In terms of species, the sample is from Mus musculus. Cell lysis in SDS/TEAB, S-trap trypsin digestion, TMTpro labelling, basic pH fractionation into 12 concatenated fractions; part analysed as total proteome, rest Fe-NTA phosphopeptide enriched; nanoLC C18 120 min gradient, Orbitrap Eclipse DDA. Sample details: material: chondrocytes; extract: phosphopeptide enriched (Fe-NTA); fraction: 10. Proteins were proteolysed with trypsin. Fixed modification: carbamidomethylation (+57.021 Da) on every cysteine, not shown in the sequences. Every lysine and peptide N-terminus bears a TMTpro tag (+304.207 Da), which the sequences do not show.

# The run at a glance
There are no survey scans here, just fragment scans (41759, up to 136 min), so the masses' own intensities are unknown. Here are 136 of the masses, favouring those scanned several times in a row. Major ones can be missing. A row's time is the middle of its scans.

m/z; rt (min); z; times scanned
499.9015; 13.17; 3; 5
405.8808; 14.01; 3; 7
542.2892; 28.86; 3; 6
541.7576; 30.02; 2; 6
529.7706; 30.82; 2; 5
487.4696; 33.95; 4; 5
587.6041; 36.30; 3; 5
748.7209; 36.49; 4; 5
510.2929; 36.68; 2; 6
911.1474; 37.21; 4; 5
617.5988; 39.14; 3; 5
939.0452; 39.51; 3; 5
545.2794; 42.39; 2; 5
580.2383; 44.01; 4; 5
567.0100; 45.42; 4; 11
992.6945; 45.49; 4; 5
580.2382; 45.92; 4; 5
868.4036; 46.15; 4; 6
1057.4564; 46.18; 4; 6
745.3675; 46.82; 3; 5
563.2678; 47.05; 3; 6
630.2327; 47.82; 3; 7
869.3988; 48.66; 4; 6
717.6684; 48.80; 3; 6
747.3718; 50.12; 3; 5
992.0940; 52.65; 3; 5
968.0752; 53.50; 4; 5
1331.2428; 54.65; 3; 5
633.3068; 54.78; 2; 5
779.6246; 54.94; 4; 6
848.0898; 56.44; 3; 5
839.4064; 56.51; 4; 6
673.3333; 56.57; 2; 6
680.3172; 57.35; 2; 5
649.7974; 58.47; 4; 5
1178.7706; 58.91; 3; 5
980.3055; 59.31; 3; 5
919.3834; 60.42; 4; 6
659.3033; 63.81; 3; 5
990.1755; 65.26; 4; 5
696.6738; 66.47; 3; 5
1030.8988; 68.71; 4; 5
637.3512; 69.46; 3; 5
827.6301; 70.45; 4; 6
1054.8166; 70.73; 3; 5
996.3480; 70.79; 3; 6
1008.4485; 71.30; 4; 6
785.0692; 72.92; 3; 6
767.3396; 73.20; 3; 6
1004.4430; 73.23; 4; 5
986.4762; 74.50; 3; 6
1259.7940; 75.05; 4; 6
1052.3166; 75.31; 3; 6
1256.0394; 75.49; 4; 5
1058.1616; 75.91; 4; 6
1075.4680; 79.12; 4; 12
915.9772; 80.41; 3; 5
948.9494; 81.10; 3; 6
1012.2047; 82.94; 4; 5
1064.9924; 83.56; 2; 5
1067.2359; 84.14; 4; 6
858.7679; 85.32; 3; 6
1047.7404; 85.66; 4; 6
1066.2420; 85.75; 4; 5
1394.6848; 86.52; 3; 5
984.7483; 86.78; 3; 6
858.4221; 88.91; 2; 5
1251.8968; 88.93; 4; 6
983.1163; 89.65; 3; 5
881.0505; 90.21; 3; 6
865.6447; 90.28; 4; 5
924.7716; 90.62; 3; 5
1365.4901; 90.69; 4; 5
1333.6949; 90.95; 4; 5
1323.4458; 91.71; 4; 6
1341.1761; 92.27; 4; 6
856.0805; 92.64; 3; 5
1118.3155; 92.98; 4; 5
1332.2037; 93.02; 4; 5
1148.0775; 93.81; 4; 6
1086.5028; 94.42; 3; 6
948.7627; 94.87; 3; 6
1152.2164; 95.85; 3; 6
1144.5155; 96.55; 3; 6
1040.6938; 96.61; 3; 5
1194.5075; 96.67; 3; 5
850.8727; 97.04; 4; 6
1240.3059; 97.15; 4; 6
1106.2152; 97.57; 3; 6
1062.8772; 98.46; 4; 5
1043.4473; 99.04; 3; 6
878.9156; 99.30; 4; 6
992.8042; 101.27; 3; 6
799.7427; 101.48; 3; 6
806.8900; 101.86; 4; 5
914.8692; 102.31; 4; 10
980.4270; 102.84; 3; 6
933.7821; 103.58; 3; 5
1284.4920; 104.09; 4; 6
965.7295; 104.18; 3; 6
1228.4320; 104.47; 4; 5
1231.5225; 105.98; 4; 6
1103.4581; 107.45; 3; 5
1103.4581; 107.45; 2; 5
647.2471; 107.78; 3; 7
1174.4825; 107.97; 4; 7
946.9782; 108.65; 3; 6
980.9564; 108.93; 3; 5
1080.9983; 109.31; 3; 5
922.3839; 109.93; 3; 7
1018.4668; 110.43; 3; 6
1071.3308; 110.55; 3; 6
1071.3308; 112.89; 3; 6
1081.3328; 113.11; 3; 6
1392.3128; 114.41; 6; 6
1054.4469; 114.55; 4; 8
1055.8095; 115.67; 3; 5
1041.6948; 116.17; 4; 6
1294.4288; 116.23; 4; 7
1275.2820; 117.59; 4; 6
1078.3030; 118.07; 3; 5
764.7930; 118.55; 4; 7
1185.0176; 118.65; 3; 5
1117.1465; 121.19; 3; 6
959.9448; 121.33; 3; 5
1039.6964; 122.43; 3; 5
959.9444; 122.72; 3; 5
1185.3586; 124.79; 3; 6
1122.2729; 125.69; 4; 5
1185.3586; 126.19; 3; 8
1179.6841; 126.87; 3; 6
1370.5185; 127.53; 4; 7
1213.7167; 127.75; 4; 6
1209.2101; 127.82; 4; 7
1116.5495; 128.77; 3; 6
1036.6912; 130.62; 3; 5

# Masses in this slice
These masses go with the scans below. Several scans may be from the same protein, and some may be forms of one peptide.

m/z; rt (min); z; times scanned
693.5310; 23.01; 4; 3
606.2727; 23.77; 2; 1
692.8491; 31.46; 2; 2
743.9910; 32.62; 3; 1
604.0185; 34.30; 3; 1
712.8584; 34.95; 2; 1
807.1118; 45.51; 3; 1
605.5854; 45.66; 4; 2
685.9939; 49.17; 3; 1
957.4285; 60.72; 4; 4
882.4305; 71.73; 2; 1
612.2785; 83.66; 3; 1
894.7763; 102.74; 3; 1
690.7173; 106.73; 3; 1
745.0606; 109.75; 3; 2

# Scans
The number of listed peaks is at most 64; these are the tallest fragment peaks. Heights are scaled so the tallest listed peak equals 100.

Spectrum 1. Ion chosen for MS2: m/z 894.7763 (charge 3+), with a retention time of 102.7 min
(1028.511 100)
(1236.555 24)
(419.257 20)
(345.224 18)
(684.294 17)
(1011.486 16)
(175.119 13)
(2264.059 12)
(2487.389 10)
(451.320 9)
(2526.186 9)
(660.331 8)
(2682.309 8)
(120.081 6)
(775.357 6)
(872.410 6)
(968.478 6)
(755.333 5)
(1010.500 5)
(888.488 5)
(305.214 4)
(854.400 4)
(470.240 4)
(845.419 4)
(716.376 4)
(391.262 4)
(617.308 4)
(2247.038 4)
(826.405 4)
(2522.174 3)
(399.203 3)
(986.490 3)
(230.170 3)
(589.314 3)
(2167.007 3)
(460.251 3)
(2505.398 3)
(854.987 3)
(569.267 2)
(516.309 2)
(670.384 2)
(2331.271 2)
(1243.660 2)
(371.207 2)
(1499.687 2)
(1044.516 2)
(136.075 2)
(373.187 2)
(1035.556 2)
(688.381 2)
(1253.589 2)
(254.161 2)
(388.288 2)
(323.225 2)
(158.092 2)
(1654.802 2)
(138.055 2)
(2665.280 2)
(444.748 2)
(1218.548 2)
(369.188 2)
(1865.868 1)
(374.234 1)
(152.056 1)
ID: NPPGFAFVEFEDPRDAEDAVR
How sure: 99%
Alternatives: none
From: Serine/arginine-rich splicing factor 7 (Srsf7, Q8BL97)
Fragment ions: 1028.511 [y9], 419.257 [b1], 345.224 [y3], 684.294 [internal PRDAED], 1011.486 [y9-NH3], 175.119 [y1], 2264.059 [y20], 660.331 [y6], 2682.309 [parent], 120.081 [immonium F], 775.357 [y7], 1010.500 [y9-H2O], 888.488 [b6], 305.214 [whole tag], 470.240 [internal PPGFA], 391.262 [a1], 617.308 [internal PPGFAF], 2247.038 [y20-NH3], 399.203 [internal PPGF], 2167.007 [y19], 460.251 [y4], 569.267 [internal PRDAE], 516.309 [b2], 670.384 [b4], 373.187 [internal PGFA], 1035.556 [b7], 254.161 [internal PR], 158.092 [y1-NH3], 1654.802 [b12], 369.188 [internal DPR], 1865.868 [y16]

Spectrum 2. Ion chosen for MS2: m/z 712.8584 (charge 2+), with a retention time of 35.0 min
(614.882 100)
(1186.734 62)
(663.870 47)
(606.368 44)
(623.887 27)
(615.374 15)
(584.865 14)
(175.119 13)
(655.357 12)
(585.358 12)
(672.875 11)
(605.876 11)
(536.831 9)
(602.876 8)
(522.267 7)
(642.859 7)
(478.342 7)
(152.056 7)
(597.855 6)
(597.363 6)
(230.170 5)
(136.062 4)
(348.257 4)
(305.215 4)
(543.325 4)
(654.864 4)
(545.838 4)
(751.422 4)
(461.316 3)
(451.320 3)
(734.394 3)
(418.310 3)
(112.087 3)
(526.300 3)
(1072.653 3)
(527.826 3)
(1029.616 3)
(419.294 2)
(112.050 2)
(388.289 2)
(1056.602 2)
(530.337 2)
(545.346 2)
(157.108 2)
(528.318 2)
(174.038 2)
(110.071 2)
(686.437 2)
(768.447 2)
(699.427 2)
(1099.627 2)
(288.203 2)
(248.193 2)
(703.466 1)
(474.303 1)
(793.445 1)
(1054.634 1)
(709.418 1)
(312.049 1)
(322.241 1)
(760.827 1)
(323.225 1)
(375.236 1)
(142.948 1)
ID: RS[Phospho]RS[Phospho]VSLR
How sure: 90%
Alternatives: none
From: Serine/arginine-rich splicing factor 7 (Srsf7, Q8BL97)
Fragment ions: 663.870 [parent-H3PO4++], 175.119 [y1], 305.215 [whole tag], 543.325 [y5-H3PO4], 461.316 [b1], 112.087 [immonium R-NH3], 530.337 [b2-H3PO4], 157.108 [y1-H2O], 686.437 [b3-H3PO4], 699.427 [y6-H3PO4], 288.203 [y2], 474.303 [y4], 375.236 [y3]

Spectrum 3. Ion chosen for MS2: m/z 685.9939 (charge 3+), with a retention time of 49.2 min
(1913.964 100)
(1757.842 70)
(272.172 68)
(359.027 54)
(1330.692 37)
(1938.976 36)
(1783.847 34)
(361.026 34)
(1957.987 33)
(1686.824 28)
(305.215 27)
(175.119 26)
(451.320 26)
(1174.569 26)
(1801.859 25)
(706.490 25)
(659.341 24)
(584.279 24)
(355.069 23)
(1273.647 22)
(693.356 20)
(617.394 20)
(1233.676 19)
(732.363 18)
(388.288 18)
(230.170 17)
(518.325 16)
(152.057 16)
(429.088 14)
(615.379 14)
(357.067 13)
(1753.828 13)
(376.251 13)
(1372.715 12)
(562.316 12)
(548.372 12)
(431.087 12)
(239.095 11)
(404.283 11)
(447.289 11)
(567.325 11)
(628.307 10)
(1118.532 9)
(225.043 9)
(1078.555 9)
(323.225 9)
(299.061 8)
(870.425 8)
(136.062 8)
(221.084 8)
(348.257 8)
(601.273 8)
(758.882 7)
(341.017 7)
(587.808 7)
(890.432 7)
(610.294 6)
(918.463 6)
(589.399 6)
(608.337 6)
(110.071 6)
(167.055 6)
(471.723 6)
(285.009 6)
ID: VNVPEESRN[Deamidated]GET[Phospho]SPR
How sure: 65%
Alternatives: none
From: Gamma-adducin (Add3, Q9QYB5), if the peptide is right
Fragment ions: 272.172 [y2], 1330.692 [b9], 1686.824 [b13-H3PO4], 305.215 [whole tag], 175.119 [y1], 617.394 [b3], 518.325 [b2], 404.283 [b1], 628.307 [y6-H3PO4], 758.882 [b11++], 589.399 [a3], 608.337 [b8++]

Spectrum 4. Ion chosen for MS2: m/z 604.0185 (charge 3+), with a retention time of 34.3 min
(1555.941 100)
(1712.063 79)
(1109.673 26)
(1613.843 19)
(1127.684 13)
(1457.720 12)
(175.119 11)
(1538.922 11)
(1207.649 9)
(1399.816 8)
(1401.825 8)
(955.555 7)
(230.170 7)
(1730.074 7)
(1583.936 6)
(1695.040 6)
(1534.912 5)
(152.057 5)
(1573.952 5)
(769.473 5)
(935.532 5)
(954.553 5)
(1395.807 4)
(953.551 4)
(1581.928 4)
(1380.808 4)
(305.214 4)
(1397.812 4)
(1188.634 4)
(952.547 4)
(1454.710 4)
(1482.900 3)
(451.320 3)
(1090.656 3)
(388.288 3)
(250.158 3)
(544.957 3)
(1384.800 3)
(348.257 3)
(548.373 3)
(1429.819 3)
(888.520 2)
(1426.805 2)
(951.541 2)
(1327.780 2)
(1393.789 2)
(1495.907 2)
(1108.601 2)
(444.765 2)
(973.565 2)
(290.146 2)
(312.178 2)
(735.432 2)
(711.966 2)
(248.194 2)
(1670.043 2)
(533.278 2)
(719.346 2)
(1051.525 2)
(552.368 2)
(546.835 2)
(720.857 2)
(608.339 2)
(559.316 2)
ID: SKPKS[Phospho]DR
How sure: 70%
Alternatives: none
From: Serine/arginine-rich splicing factor 6 (Srsf6, Q3TWW8), if the peptide is right
Fragment ions: 175.119 [y1], 769.473 [b6-H3PO4++], 305.214 [whole tag], 888.520 [y5-H3PO4], 444.765 [y5-H3PO4++], 290.146 [y2], 711.966 [b5-H3PO4++]

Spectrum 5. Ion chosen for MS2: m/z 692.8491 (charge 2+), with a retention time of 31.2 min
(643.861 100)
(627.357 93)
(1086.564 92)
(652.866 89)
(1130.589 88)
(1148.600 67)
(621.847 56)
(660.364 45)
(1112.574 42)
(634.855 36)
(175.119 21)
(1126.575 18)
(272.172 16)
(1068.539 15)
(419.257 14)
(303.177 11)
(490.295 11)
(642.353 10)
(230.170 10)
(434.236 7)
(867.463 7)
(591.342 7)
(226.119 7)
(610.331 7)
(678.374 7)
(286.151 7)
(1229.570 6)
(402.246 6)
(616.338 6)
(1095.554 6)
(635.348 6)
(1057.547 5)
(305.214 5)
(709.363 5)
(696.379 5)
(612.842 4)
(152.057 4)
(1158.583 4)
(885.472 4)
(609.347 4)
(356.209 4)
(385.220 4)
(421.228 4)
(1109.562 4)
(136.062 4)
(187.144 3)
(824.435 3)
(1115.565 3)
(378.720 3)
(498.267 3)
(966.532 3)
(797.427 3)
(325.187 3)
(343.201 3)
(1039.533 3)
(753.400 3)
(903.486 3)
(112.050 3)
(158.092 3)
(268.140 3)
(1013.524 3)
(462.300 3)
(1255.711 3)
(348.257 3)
ID: NATS[Phospho]PQVQR
How sure: 99%
Alternatives: none
From: Serine/threonine-protein kinase 3 (Stk3, Q9JI10)
Fragment ions: 643.861 [parent-H3PO4++], 627.357 [y5], 660.364 [b4-H3PO4], 175.119 [y1], 419.257 [b1], 303.177 [y2], 490.295 [b2], 591.342 [b3], 610.331 [y5-NH3], 286.151 [y2-NH3], 402.246 [y3], 305.214 [whole tag], 696.379 [y6-H3PO4], 885.472 [b6-H3PO4], 385.220 [y3-NH3], 797.427 [y7-H3PO4], 325.187 [internal PQV], 158.092 [y1-NH3], 462.300 [a2]

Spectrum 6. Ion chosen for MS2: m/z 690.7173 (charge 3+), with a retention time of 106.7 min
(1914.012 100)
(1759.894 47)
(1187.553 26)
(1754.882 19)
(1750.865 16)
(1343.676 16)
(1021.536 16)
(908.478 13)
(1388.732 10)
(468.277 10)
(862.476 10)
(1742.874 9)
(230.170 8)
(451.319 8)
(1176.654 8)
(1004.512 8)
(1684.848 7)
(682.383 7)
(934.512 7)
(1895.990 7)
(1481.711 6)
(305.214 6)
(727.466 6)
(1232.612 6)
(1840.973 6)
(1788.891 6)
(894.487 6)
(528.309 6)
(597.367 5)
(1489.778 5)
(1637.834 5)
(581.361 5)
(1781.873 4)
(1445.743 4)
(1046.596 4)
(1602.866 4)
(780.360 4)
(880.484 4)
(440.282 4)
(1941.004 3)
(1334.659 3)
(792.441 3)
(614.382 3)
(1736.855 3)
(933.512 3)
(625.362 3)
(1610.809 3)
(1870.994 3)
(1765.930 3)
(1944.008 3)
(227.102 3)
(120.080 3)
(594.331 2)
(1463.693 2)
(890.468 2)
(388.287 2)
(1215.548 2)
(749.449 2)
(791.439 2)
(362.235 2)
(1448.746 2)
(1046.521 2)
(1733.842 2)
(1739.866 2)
ID: none found

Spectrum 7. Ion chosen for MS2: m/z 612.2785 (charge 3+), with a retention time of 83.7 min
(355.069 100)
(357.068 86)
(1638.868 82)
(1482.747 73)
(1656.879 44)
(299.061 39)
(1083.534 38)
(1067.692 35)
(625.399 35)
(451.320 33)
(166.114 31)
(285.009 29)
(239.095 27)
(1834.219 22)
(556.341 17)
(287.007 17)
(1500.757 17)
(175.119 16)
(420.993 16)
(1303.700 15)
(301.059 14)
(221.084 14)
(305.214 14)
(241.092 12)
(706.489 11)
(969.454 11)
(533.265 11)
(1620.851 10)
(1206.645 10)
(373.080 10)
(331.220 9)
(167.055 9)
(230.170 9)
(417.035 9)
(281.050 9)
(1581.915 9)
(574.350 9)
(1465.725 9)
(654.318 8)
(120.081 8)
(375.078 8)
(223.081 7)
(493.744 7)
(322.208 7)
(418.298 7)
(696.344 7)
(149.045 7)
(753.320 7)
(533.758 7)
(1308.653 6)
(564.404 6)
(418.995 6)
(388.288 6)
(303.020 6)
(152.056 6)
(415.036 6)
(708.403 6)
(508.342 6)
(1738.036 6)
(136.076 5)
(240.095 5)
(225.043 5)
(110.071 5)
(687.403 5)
ID: S[Phospho]LS[Phospho]PPWEQDRR
How sure: 90%
Alternatives: none
From: Melanoma inhibitory activity protein 2 (Mia2, Q91ZV0)
Fragment ions: 1083.534 [y8], 166.114 [y2++], 175.119 [y1], 305.214 [whole tag], 969.454 [y7-NH3], 533.265 [y8-H2O++], 331.220 [y2], 654.318 [b3-H3PO4], 493.744 [y7++], 533.758 [y8-NH3++]

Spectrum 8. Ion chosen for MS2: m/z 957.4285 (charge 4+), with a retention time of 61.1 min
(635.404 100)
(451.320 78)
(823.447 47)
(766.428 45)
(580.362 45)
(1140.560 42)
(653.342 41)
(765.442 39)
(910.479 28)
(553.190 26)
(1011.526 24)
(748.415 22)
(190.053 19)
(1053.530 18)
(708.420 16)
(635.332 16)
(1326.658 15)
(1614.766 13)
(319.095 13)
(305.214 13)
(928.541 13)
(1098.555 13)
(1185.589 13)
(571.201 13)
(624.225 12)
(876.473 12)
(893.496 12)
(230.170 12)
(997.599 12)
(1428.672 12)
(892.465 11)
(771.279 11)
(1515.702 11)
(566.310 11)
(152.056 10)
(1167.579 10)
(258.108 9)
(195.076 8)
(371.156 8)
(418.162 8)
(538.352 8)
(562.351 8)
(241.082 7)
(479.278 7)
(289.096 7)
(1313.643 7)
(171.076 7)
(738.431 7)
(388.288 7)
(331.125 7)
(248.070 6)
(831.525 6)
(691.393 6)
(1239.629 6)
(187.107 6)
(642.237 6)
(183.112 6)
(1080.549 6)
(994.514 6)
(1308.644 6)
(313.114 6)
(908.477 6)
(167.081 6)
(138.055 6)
ID: SSSSLGSTSSQDSVSSDS[Phospho]ETAESVSCQGQEK
How sure: 25%
Alternatives: SSSSLGSTSSQDSVSS[Phospho]DSETAESVSCQGQEK (25%); SSSSLGSTSSQDSVS[Phospho]SDSETAESVSCQGQEK (20%); SSSSLGSTSSQDSVSSDSET[Phospho]AESVSCQGQEK (15%)
From: Lysine-specific demethylase 4A (Kdm4a, Q8BW72)
Fragment ions for the leading candidate: 451.320 [y1], 823.447 [b6], 766.428 [b5], 580.362 [y2], 1140.560 [y7], 653.342 [b4], 765.442 [y4], 910.479 [b7], 1011.526 [b8], 748.415 [b5-H2O], 1053.530 [y6], 708.420 [y3], 635.332 [b4-H2O], 1326.658 [y9], 1614.766 [b14], 305.214 [whole tag], 1098.555 [b9], 1185.589 [b10], 876.473 [y5-NH3], 893.496 [y5], 1428.672 [b12], 892.465 [b7-H2O], 1515.702 [b13], 566.310 [b3], 1167.579 [b10-H2O], 258.108 [internal QE], 562.351 [y2-H2O], 479.278 [b2], 289.096 [internal CQ], 1313.643 [b11], 738.431 [a5], 331.125 [internal SQD], 248.070 [internal SC], 691.393 [y3-NH3], 1239.629 [y8], 187.107 [internal SV], 1080.549 [b9-H2O], 1308.644 [y9-H2O], 313.114 [internal SQD-H2O]

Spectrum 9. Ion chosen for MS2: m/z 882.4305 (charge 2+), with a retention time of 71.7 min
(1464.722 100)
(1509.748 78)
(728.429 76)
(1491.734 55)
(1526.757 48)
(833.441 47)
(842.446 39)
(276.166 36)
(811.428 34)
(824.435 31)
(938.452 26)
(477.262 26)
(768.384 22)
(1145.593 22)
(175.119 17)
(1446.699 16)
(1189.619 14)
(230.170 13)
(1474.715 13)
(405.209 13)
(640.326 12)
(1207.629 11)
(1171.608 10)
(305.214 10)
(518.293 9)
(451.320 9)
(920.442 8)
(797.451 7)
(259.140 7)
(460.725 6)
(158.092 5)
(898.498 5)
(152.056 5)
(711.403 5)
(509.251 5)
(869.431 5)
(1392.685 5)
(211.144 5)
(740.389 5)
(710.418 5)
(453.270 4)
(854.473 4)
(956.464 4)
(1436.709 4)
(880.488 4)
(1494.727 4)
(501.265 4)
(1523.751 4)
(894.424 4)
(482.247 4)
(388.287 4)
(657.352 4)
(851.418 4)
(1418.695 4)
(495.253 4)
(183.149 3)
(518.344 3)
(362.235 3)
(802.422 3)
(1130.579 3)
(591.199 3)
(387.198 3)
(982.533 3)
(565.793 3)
ID: GDYQTS[Phospho]PLLETR
How sure: 99%
Alternatives: none
From: Scinderin (Scin, Q60604)
Fragment ions: 728.429 [y6], 833.441 [parent-H3PO4++], 276.166 [y2], 938.452 [b6-H3PO4], 477.262 [b2], 768.384 [b4], 175.119 [y1], 1189.619 [y10-H3PO4], 405.209 [y3], 640.326 [b3], 305.214 [whole tag], 518.293 [y4], 797.451 [y7-H3PO4], 259.140 [y2-NH3], 158.092 [y1-NH3], 898.498 [y8-H3PO4], 711.403 [y6-NH3], 869.431 [b5], 740.389 [a4], 710.418 [y6-H2O], 453.270 [internal PLLE], 501.265 [y4-NH3], 851.418 [b5-H2O], 362.235 [b1], 387.198 [y3-H2O]

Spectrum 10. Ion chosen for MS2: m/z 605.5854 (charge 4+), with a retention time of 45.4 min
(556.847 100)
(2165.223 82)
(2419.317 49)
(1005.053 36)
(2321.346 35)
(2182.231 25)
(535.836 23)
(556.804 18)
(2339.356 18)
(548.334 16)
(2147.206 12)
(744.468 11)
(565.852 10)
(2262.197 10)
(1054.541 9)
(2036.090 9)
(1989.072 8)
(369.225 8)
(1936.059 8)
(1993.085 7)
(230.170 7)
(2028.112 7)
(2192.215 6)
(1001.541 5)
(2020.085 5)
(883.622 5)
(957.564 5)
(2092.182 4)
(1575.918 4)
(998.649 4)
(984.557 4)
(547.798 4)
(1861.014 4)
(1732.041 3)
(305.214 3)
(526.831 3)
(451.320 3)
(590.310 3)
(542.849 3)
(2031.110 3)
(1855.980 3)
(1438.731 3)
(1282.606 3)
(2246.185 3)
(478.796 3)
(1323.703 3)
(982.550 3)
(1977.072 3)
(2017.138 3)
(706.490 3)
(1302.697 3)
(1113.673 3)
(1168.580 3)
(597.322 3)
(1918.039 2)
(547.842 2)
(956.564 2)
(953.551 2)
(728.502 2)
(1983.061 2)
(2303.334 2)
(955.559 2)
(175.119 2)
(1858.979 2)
ID: S[Phospho]ESGKEDDKK
How sure: 55%
Alternatives: SES[Phospho]GKEDDKK (35%)
From: Translocation protein SEC62 (Sec62, Q8BU14)
Fragment ions for the leading candidate: 2419.317 [parent], 548.334 [y4-H2O++], 883.622 [y2], 998.649 [y3], 1732.041 [y7], 305.214 [whole tag], 451.320 [y1], 590.310 [b3-H3PO4], 1438.731 [b8-H3PO4], 1323.703 [b7-H3PO4], 1113.673 [y4]

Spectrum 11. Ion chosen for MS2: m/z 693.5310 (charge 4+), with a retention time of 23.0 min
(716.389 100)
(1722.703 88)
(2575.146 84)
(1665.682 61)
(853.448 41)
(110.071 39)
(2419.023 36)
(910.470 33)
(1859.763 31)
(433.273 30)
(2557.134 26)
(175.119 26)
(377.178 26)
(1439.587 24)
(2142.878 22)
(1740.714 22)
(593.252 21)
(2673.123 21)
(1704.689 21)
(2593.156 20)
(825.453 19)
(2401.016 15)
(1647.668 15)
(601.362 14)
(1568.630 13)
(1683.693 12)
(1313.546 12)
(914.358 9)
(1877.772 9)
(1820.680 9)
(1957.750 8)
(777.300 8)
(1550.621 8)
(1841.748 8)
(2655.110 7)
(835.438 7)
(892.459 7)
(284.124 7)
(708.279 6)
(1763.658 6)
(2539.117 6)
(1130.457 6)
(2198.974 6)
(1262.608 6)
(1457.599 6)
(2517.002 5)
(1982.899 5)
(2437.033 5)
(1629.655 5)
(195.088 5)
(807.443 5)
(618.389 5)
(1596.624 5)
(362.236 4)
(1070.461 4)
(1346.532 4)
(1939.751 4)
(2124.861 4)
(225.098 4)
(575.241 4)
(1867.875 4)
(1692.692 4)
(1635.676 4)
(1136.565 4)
ID: GAPADHGPEGS[Phospho]GGERHS[Phospho]DTDSDR
How sure: 99%
Alternatives: none
From: Translocation protein SEC62 (Sec62, Q8BU14)
Fragment ions: 716.389 [b5], 853.448 [b6], 110.071 [immonium H], 910.470 [b7], 433.273 [b2], 175.119 [y1], 377.178 [y3], 593.252 [y5], 825.453 [a6], 601.362 [b4], 1313.546 [y12-H3PO4], 914.358 [y8-H3PO4], 1820.680 [y17-H3PO4], 1957.750 [y18-H3PO4], 777.300 [y7-H3PO4], 835.438 [b6-H2O], 892.459 [b7-H2O], 284.124 [internal PAD], 708.279 [y6], 1763.658 [y16-H3PO4], 1262.608 [b11-H3PO4], 362.236 [b1], 1070.461 [y9-H3PO4], 575.241 [y5-H2O], 1136.565 [b9]

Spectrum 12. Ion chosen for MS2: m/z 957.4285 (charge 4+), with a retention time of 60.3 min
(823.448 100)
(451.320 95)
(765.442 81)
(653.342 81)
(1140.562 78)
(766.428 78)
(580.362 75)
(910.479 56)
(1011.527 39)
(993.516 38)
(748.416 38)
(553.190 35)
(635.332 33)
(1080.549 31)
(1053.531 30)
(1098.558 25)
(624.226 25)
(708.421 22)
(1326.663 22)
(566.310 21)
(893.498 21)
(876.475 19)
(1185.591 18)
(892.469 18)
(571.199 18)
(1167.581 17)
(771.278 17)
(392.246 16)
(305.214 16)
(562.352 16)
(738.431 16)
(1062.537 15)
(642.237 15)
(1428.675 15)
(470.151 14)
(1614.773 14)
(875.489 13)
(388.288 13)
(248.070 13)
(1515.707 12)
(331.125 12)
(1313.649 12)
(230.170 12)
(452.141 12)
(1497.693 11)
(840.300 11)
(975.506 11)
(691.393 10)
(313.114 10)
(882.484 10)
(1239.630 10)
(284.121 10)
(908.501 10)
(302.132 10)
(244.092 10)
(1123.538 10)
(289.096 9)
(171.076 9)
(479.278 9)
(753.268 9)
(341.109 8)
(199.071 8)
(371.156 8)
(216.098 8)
ID: SSSSLGSTSSQDSVSSDS[Phospho]ETAESVSCQGQEK
How sure: 30%
Alternatives: SSSSLGSTSSQDSVSS[Phospho]DSETAESVSCQGQEK (25%); SSSSLGSTSSQDSVS[Phospho]SDSETAESVSCQGQEK (25%); SSSSLGSTSSQDSVSSDSET[Phospho]AESVSCQGQEK (15%)
From: Lysine-specific demethylase 4A (Kdm4a, Q8BW72)
Fragment ions for the leading candidate: 823.448 [b6], 451.320 [y1], 765.442 [y4], 653.342 [b4], 1140.562 [y7], 766.428 [b5], 580.362 [y2], 910.479 [b7], 1011.527 [b8], 993.516 [b8-H2O], 748.416 [b5-H2O], 635.332 [b4-H2O], 1080.549 [b9-H2O], 1053.531 [y6], 1098.558 [b9], 708.421 [y3], 1326.663 [y9], 566.310 [b3], 893.498 [y5], 876.475 [y5-NH3], 1185.591 [b10], 892.469 [b7-H2O], 1167.581 [b10-H2O], 392.246 [b1], 305.214 [whole tag], 562.352 [y2-H2O], 738.431 [a5], 1428.675 [b12], 1614.773 [b14], 875.489 [y5-H2O], 248.070 [internal SC], 1515.707 [b13], 331.125 [internal SQD], 1313.649 [b11], 1497.693 [b13-H2O], 691.393 [y3-NH3], 313.114 [internal SQD-H2O], 882.484 [a7], 1239.630 [y8], 302.132 [internal DSV], 244.092 [internal QD], 1123.538 [y7-NH3], 289.096 [internal CQ], 479.278 [b2], 216.098 [internal SQ]

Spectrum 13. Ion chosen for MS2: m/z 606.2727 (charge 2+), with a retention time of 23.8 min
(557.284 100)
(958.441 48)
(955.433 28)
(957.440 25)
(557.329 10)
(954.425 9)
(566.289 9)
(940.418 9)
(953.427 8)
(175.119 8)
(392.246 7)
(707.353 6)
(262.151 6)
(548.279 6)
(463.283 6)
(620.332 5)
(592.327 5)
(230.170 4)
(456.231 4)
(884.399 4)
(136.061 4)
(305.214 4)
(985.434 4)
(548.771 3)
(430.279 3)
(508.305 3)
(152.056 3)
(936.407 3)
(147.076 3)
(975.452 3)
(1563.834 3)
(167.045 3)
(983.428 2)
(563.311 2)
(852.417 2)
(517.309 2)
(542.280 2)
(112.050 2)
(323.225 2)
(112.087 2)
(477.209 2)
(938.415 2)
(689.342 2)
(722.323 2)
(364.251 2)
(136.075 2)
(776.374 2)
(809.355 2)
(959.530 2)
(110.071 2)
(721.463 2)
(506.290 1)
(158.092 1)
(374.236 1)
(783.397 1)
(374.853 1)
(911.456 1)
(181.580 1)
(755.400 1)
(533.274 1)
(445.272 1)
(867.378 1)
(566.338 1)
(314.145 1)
ID: SGGGGYS[Phospho]SR
How sure: 98%
Alternatives: none
From: Serine/arginine-rich splicing factor 6 (Srsf6, Q3TWW8)
Fragment ions: 557.284 [parent-H3PO4++], 175.119 [y1], 392.246 [b1], 262.151 [y2], 620.332 [b5], 305.214 [whole tag], 563.311 [b4], 852.417 [b7-H3PO4], 112.087 [immonium R-NH3], 722.323 [y8-H3PO4], 364.251 [a1], 136.075 [immonium Y], 506.290 [b3], 158.092 [y1-NH3], 783.397 [b6], 755.400 [a6]

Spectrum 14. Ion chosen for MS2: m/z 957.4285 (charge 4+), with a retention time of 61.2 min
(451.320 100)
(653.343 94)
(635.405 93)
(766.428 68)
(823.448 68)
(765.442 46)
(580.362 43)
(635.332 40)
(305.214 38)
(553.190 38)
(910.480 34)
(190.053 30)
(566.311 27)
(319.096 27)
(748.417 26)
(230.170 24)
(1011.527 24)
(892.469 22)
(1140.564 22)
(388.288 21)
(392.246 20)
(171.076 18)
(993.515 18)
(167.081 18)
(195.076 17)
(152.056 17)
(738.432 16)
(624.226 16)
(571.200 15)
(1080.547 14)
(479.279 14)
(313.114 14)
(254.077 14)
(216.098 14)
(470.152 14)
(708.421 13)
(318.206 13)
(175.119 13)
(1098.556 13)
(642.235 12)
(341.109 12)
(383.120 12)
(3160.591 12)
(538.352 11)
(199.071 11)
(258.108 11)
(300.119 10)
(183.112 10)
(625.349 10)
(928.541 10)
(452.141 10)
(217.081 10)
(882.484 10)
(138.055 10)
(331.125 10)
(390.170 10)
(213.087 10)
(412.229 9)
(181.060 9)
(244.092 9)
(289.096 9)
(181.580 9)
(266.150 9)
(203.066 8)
ID: SSSSLGSTSSQDS[Phospho]VSSDSETAESVSCQGQEK
How sure: 15%
Alternatives: SSSSLGSTSSQDSVS[Phospho]SDSETAESVSCQGQEK (15%); SSSSLGSTSS[Phospho]QDSVSSDSETAESVSCQGQEK (10%); SSSSLGSTSSQDSVSSDSETAES[Phospho]VSCQGQEK (10%)
From: Lysine-specific demethylase 4A (Kdm4a, Q8BW72), if the peptide is right
Fragment ions for the leading candidate: 451.320 [y1], 653.343 [b4], 766.428 [b5], 823.448 [b6], 765.442 [y4], 580.362 [y2], 635.332 [b4-H2O], 305.214 [whole tag], 910.480 [b7], 566.311 [b3], 748.417 [b5-H2O], 1011.527 [b8], 892.469 [b7-H2O], 1140.564 [y7], 392.246 [b1], 993.515 [b8-H2O], 738.432 [a5], 1080.547 [b9-H2O], 479.279 [b2], 313.114 [internal SQD-H2O], 216.098 [internal SQ], 708.421 [y3], 1098.556 [b9], 199.071 [internal SE-H2O], 258.108 [internal QE], 625.349 [a4], 217.081 [internal SE], 882.484 [a7], 331.125 [internal SQD], 244.092 [internal QD], 289.096 [internal CQ], 203.066 [internal SD]

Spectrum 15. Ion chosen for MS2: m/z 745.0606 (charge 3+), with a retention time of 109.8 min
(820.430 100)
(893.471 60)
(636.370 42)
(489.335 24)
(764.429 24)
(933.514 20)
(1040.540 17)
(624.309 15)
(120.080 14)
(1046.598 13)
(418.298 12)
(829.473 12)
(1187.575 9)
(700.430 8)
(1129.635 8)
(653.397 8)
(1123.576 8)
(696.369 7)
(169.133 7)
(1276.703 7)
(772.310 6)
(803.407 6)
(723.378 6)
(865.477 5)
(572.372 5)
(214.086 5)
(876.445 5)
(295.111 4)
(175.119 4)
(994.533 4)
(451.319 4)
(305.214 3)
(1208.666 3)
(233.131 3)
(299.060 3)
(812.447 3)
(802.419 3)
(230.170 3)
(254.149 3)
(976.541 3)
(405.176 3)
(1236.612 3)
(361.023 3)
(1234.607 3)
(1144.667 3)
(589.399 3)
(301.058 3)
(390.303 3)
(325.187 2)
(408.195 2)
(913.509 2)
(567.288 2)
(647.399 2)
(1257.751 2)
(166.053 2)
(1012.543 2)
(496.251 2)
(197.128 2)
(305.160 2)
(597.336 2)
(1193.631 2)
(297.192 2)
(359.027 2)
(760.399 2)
ID: LAM[Oxidation]QEFM[Oxidation]ILPVGASSFR
How sure: 99%
Alternatives: none
From: Alpha-enolase (Eno1, P17182)
Fragment ions: 820.430 [y8], 893.471 [b5], 636.370 [b3], 489.335 [b2], 764.429 [b4], 933.514 [y9], 1040.540 [b6], 624.309 [y6], 120.080 [immonium F], 1046.598 [y10], 418.298 [b1], 829.473 [b5-CH4SO], 1187.575 [b7], 700.430 [b4-CH4SO], 1129.635 [y11-CH4SO], 1123.576 [b7-CH4SO], 169.133 [internal PV-CO], 1276.703 [y12-CH4SO], 803.407 [y8-NH3], 723.378 [y7], 865.477 [a5], 572.372 [b3-CH4SO], 876.445 [b5-NH3], 295.111 [internal FM[Oxidation]], 175.119 [y1], 305.214 [whole tag], 802.419 [y8-H2O], 254.149 [internal PVG], 976.541 [b6-CH4SO], 405.176 [internal QEF], 390.303 [a1], 325.187 [internal PVGA], 408.195 [internal FM[Oxidation]I], 567.288 [y5], 1012.543 [a6], 496.251 [y4], 197.128 [internal PV], 305.160 [y2-NH3], 1193.631 [y11]

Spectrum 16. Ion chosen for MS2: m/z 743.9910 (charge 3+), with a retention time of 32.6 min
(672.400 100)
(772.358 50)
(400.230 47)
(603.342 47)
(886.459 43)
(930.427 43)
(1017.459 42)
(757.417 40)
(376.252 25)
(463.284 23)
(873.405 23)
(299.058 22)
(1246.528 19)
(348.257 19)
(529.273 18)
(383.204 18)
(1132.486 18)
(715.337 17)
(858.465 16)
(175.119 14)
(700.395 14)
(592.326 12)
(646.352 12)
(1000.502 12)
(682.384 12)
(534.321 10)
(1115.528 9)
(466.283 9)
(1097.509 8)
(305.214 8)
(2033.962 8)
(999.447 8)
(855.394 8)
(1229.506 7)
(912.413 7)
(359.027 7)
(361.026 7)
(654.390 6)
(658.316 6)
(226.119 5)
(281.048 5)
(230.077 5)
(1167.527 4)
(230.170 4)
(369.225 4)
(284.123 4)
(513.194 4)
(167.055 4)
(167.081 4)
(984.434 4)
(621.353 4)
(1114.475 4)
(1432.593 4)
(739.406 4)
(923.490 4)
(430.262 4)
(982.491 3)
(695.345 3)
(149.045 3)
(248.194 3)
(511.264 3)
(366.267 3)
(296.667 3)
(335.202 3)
ID: ASAS[Phospho]PGENDSGTGGEEPQR
How sure: 99%
Alternatives: none
From: Zinc finger homeobox protein 3 (Zfhx3, Q61329)
Fragment ions: 772.358 [y7], 400.230 [y3], 603.342 [b4-H3PO4], 886.459 [b7-H3PO4], 930.427 [y9], 1017.459 [y10], 757.417 [b6-H3PO4], 376.252 [b1], 463.284 [b2], 873.405 [y8], 1246.528 [y12], 348.257 [a1], 529.273 [y4], 383.204 [y3-NH3], 1132.486 [y11], 715.337 [y6], 175.119 [y1], 700.395 [b5-H3PO4], 1000.502 [b8-H3PO4], 534.321 [b3], 1115.528 [b9-H3PO4], 305.214 [whole tag], 999.447 [y10-H2O], 855.394 [b6], 1229.506 [y12-NH3], 912.413 [y9-H2O], 658.316 [y5], 226.119 [internal PQ], 230.077 [internal ND], 284.123 [internal PGE], 513.194 [internal PGEND], 984.434 [b7], 1114.475 [y11-H2O], 1432.593 [y14], 511.264 [y4-H2O]

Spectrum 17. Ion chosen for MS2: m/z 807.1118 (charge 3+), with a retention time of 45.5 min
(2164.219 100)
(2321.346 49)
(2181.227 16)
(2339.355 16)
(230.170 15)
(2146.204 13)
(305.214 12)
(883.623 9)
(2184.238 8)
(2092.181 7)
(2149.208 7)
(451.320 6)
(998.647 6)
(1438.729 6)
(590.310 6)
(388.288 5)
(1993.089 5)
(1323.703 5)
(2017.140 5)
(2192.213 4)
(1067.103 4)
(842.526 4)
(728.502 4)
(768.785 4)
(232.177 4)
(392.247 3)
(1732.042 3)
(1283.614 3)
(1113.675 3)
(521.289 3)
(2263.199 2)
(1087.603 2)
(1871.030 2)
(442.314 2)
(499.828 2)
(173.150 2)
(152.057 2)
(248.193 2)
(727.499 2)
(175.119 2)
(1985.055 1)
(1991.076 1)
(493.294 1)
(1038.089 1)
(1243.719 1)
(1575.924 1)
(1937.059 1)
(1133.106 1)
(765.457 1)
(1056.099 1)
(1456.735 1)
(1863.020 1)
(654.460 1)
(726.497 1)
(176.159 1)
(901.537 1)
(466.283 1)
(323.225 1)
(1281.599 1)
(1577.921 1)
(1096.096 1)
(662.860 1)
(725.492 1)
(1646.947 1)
ID: SES[Phospho]GKEDDKK
How sure: 99%
Alternatives: none
From: Translocation protein SEC62 (Sec62, Q8BU14)
Fragment ions: 305.214 [whole tag], 883.623 [y2], 451.320 [y1], 998.647 [y3], 1438.729 [b8-H3PO4], 590.310 [b3-H3PO4], 1323.703 [b7-H3PO4], 392.247 [b1], 1732.042 [y7], 1113.675 [y4], 521.289 [b2], 1871.030 [b9-H3PO4], 442.314 [y2++], 499.828 [y3++], 493.294 [a2]

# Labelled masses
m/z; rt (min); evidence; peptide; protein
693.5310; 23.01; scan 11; GAPADHGPEGS[Phospho]GGERHS[Phospho]DTDSDR; Sec62
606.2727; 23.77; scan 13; SGGGGYS[Phospho]SR; Srsf6
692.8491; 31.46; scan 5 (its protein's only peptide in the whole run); NATS[Phospho]PQVQR; Stk3 (rests on one peptide)
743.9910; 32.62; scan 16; ASAS[Phospho]PGENDSGTGGEEPQR; Zfhx3
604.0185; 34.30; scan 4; SKPKS[Phospho]DR (uncertain); Srsf6, if the peptide is right
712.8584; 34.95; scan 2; RS[Phospho]RS[Phospho]VSLR; Srsf7
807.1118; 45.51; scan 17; SES[Phospho]GKEDDKK; Sec62
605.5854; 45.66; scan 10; S[Phospho]ESGKEDDKK (site uncertain); Sec62
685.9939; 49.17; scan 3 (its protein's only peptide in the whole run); VNVPEESRN[Deamidated]GET[Phospho]SPR (uncertain); Add3, if the peptide is right (rests on one peptide)
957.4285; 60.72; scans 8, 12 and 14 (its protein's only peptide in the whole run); SSSSLGSTSSQDSVSSDS[Phospho]ETAESVSCQGQEK (site uncertain); Kdm4a (rests on one peptide)
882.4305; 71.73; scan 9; GDYQTS[Phospho]PLLETR; Scin
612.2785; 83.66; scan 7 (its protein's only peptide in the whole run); S[Phospho]LS[Phospho]PPWEQDRR; Mia2 (rests on one peptide)
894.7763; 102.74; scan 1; NPPGFAFVEFEDPRDAEDAVR; Srsf7
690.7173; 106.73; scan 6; unassigned; -
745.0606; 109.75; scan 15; LAM[Oxidation]QEFM[Oxidation]ILPVGASSFR; Eno1

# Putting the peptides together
- Scans 1 and 2: 2 peptides of Serine/arginine-rich splicing factor 7 (Srsf7, Q8BL97). These scans cover residues 74-94 and 191-198 of its 267 residues.
- Scans 10, 11 and 17: 2 peptides of Translocation protein SEC62 (Sec62, Q8BU14). These scans cover residues 115-124 and 325-347 of its 398 residues.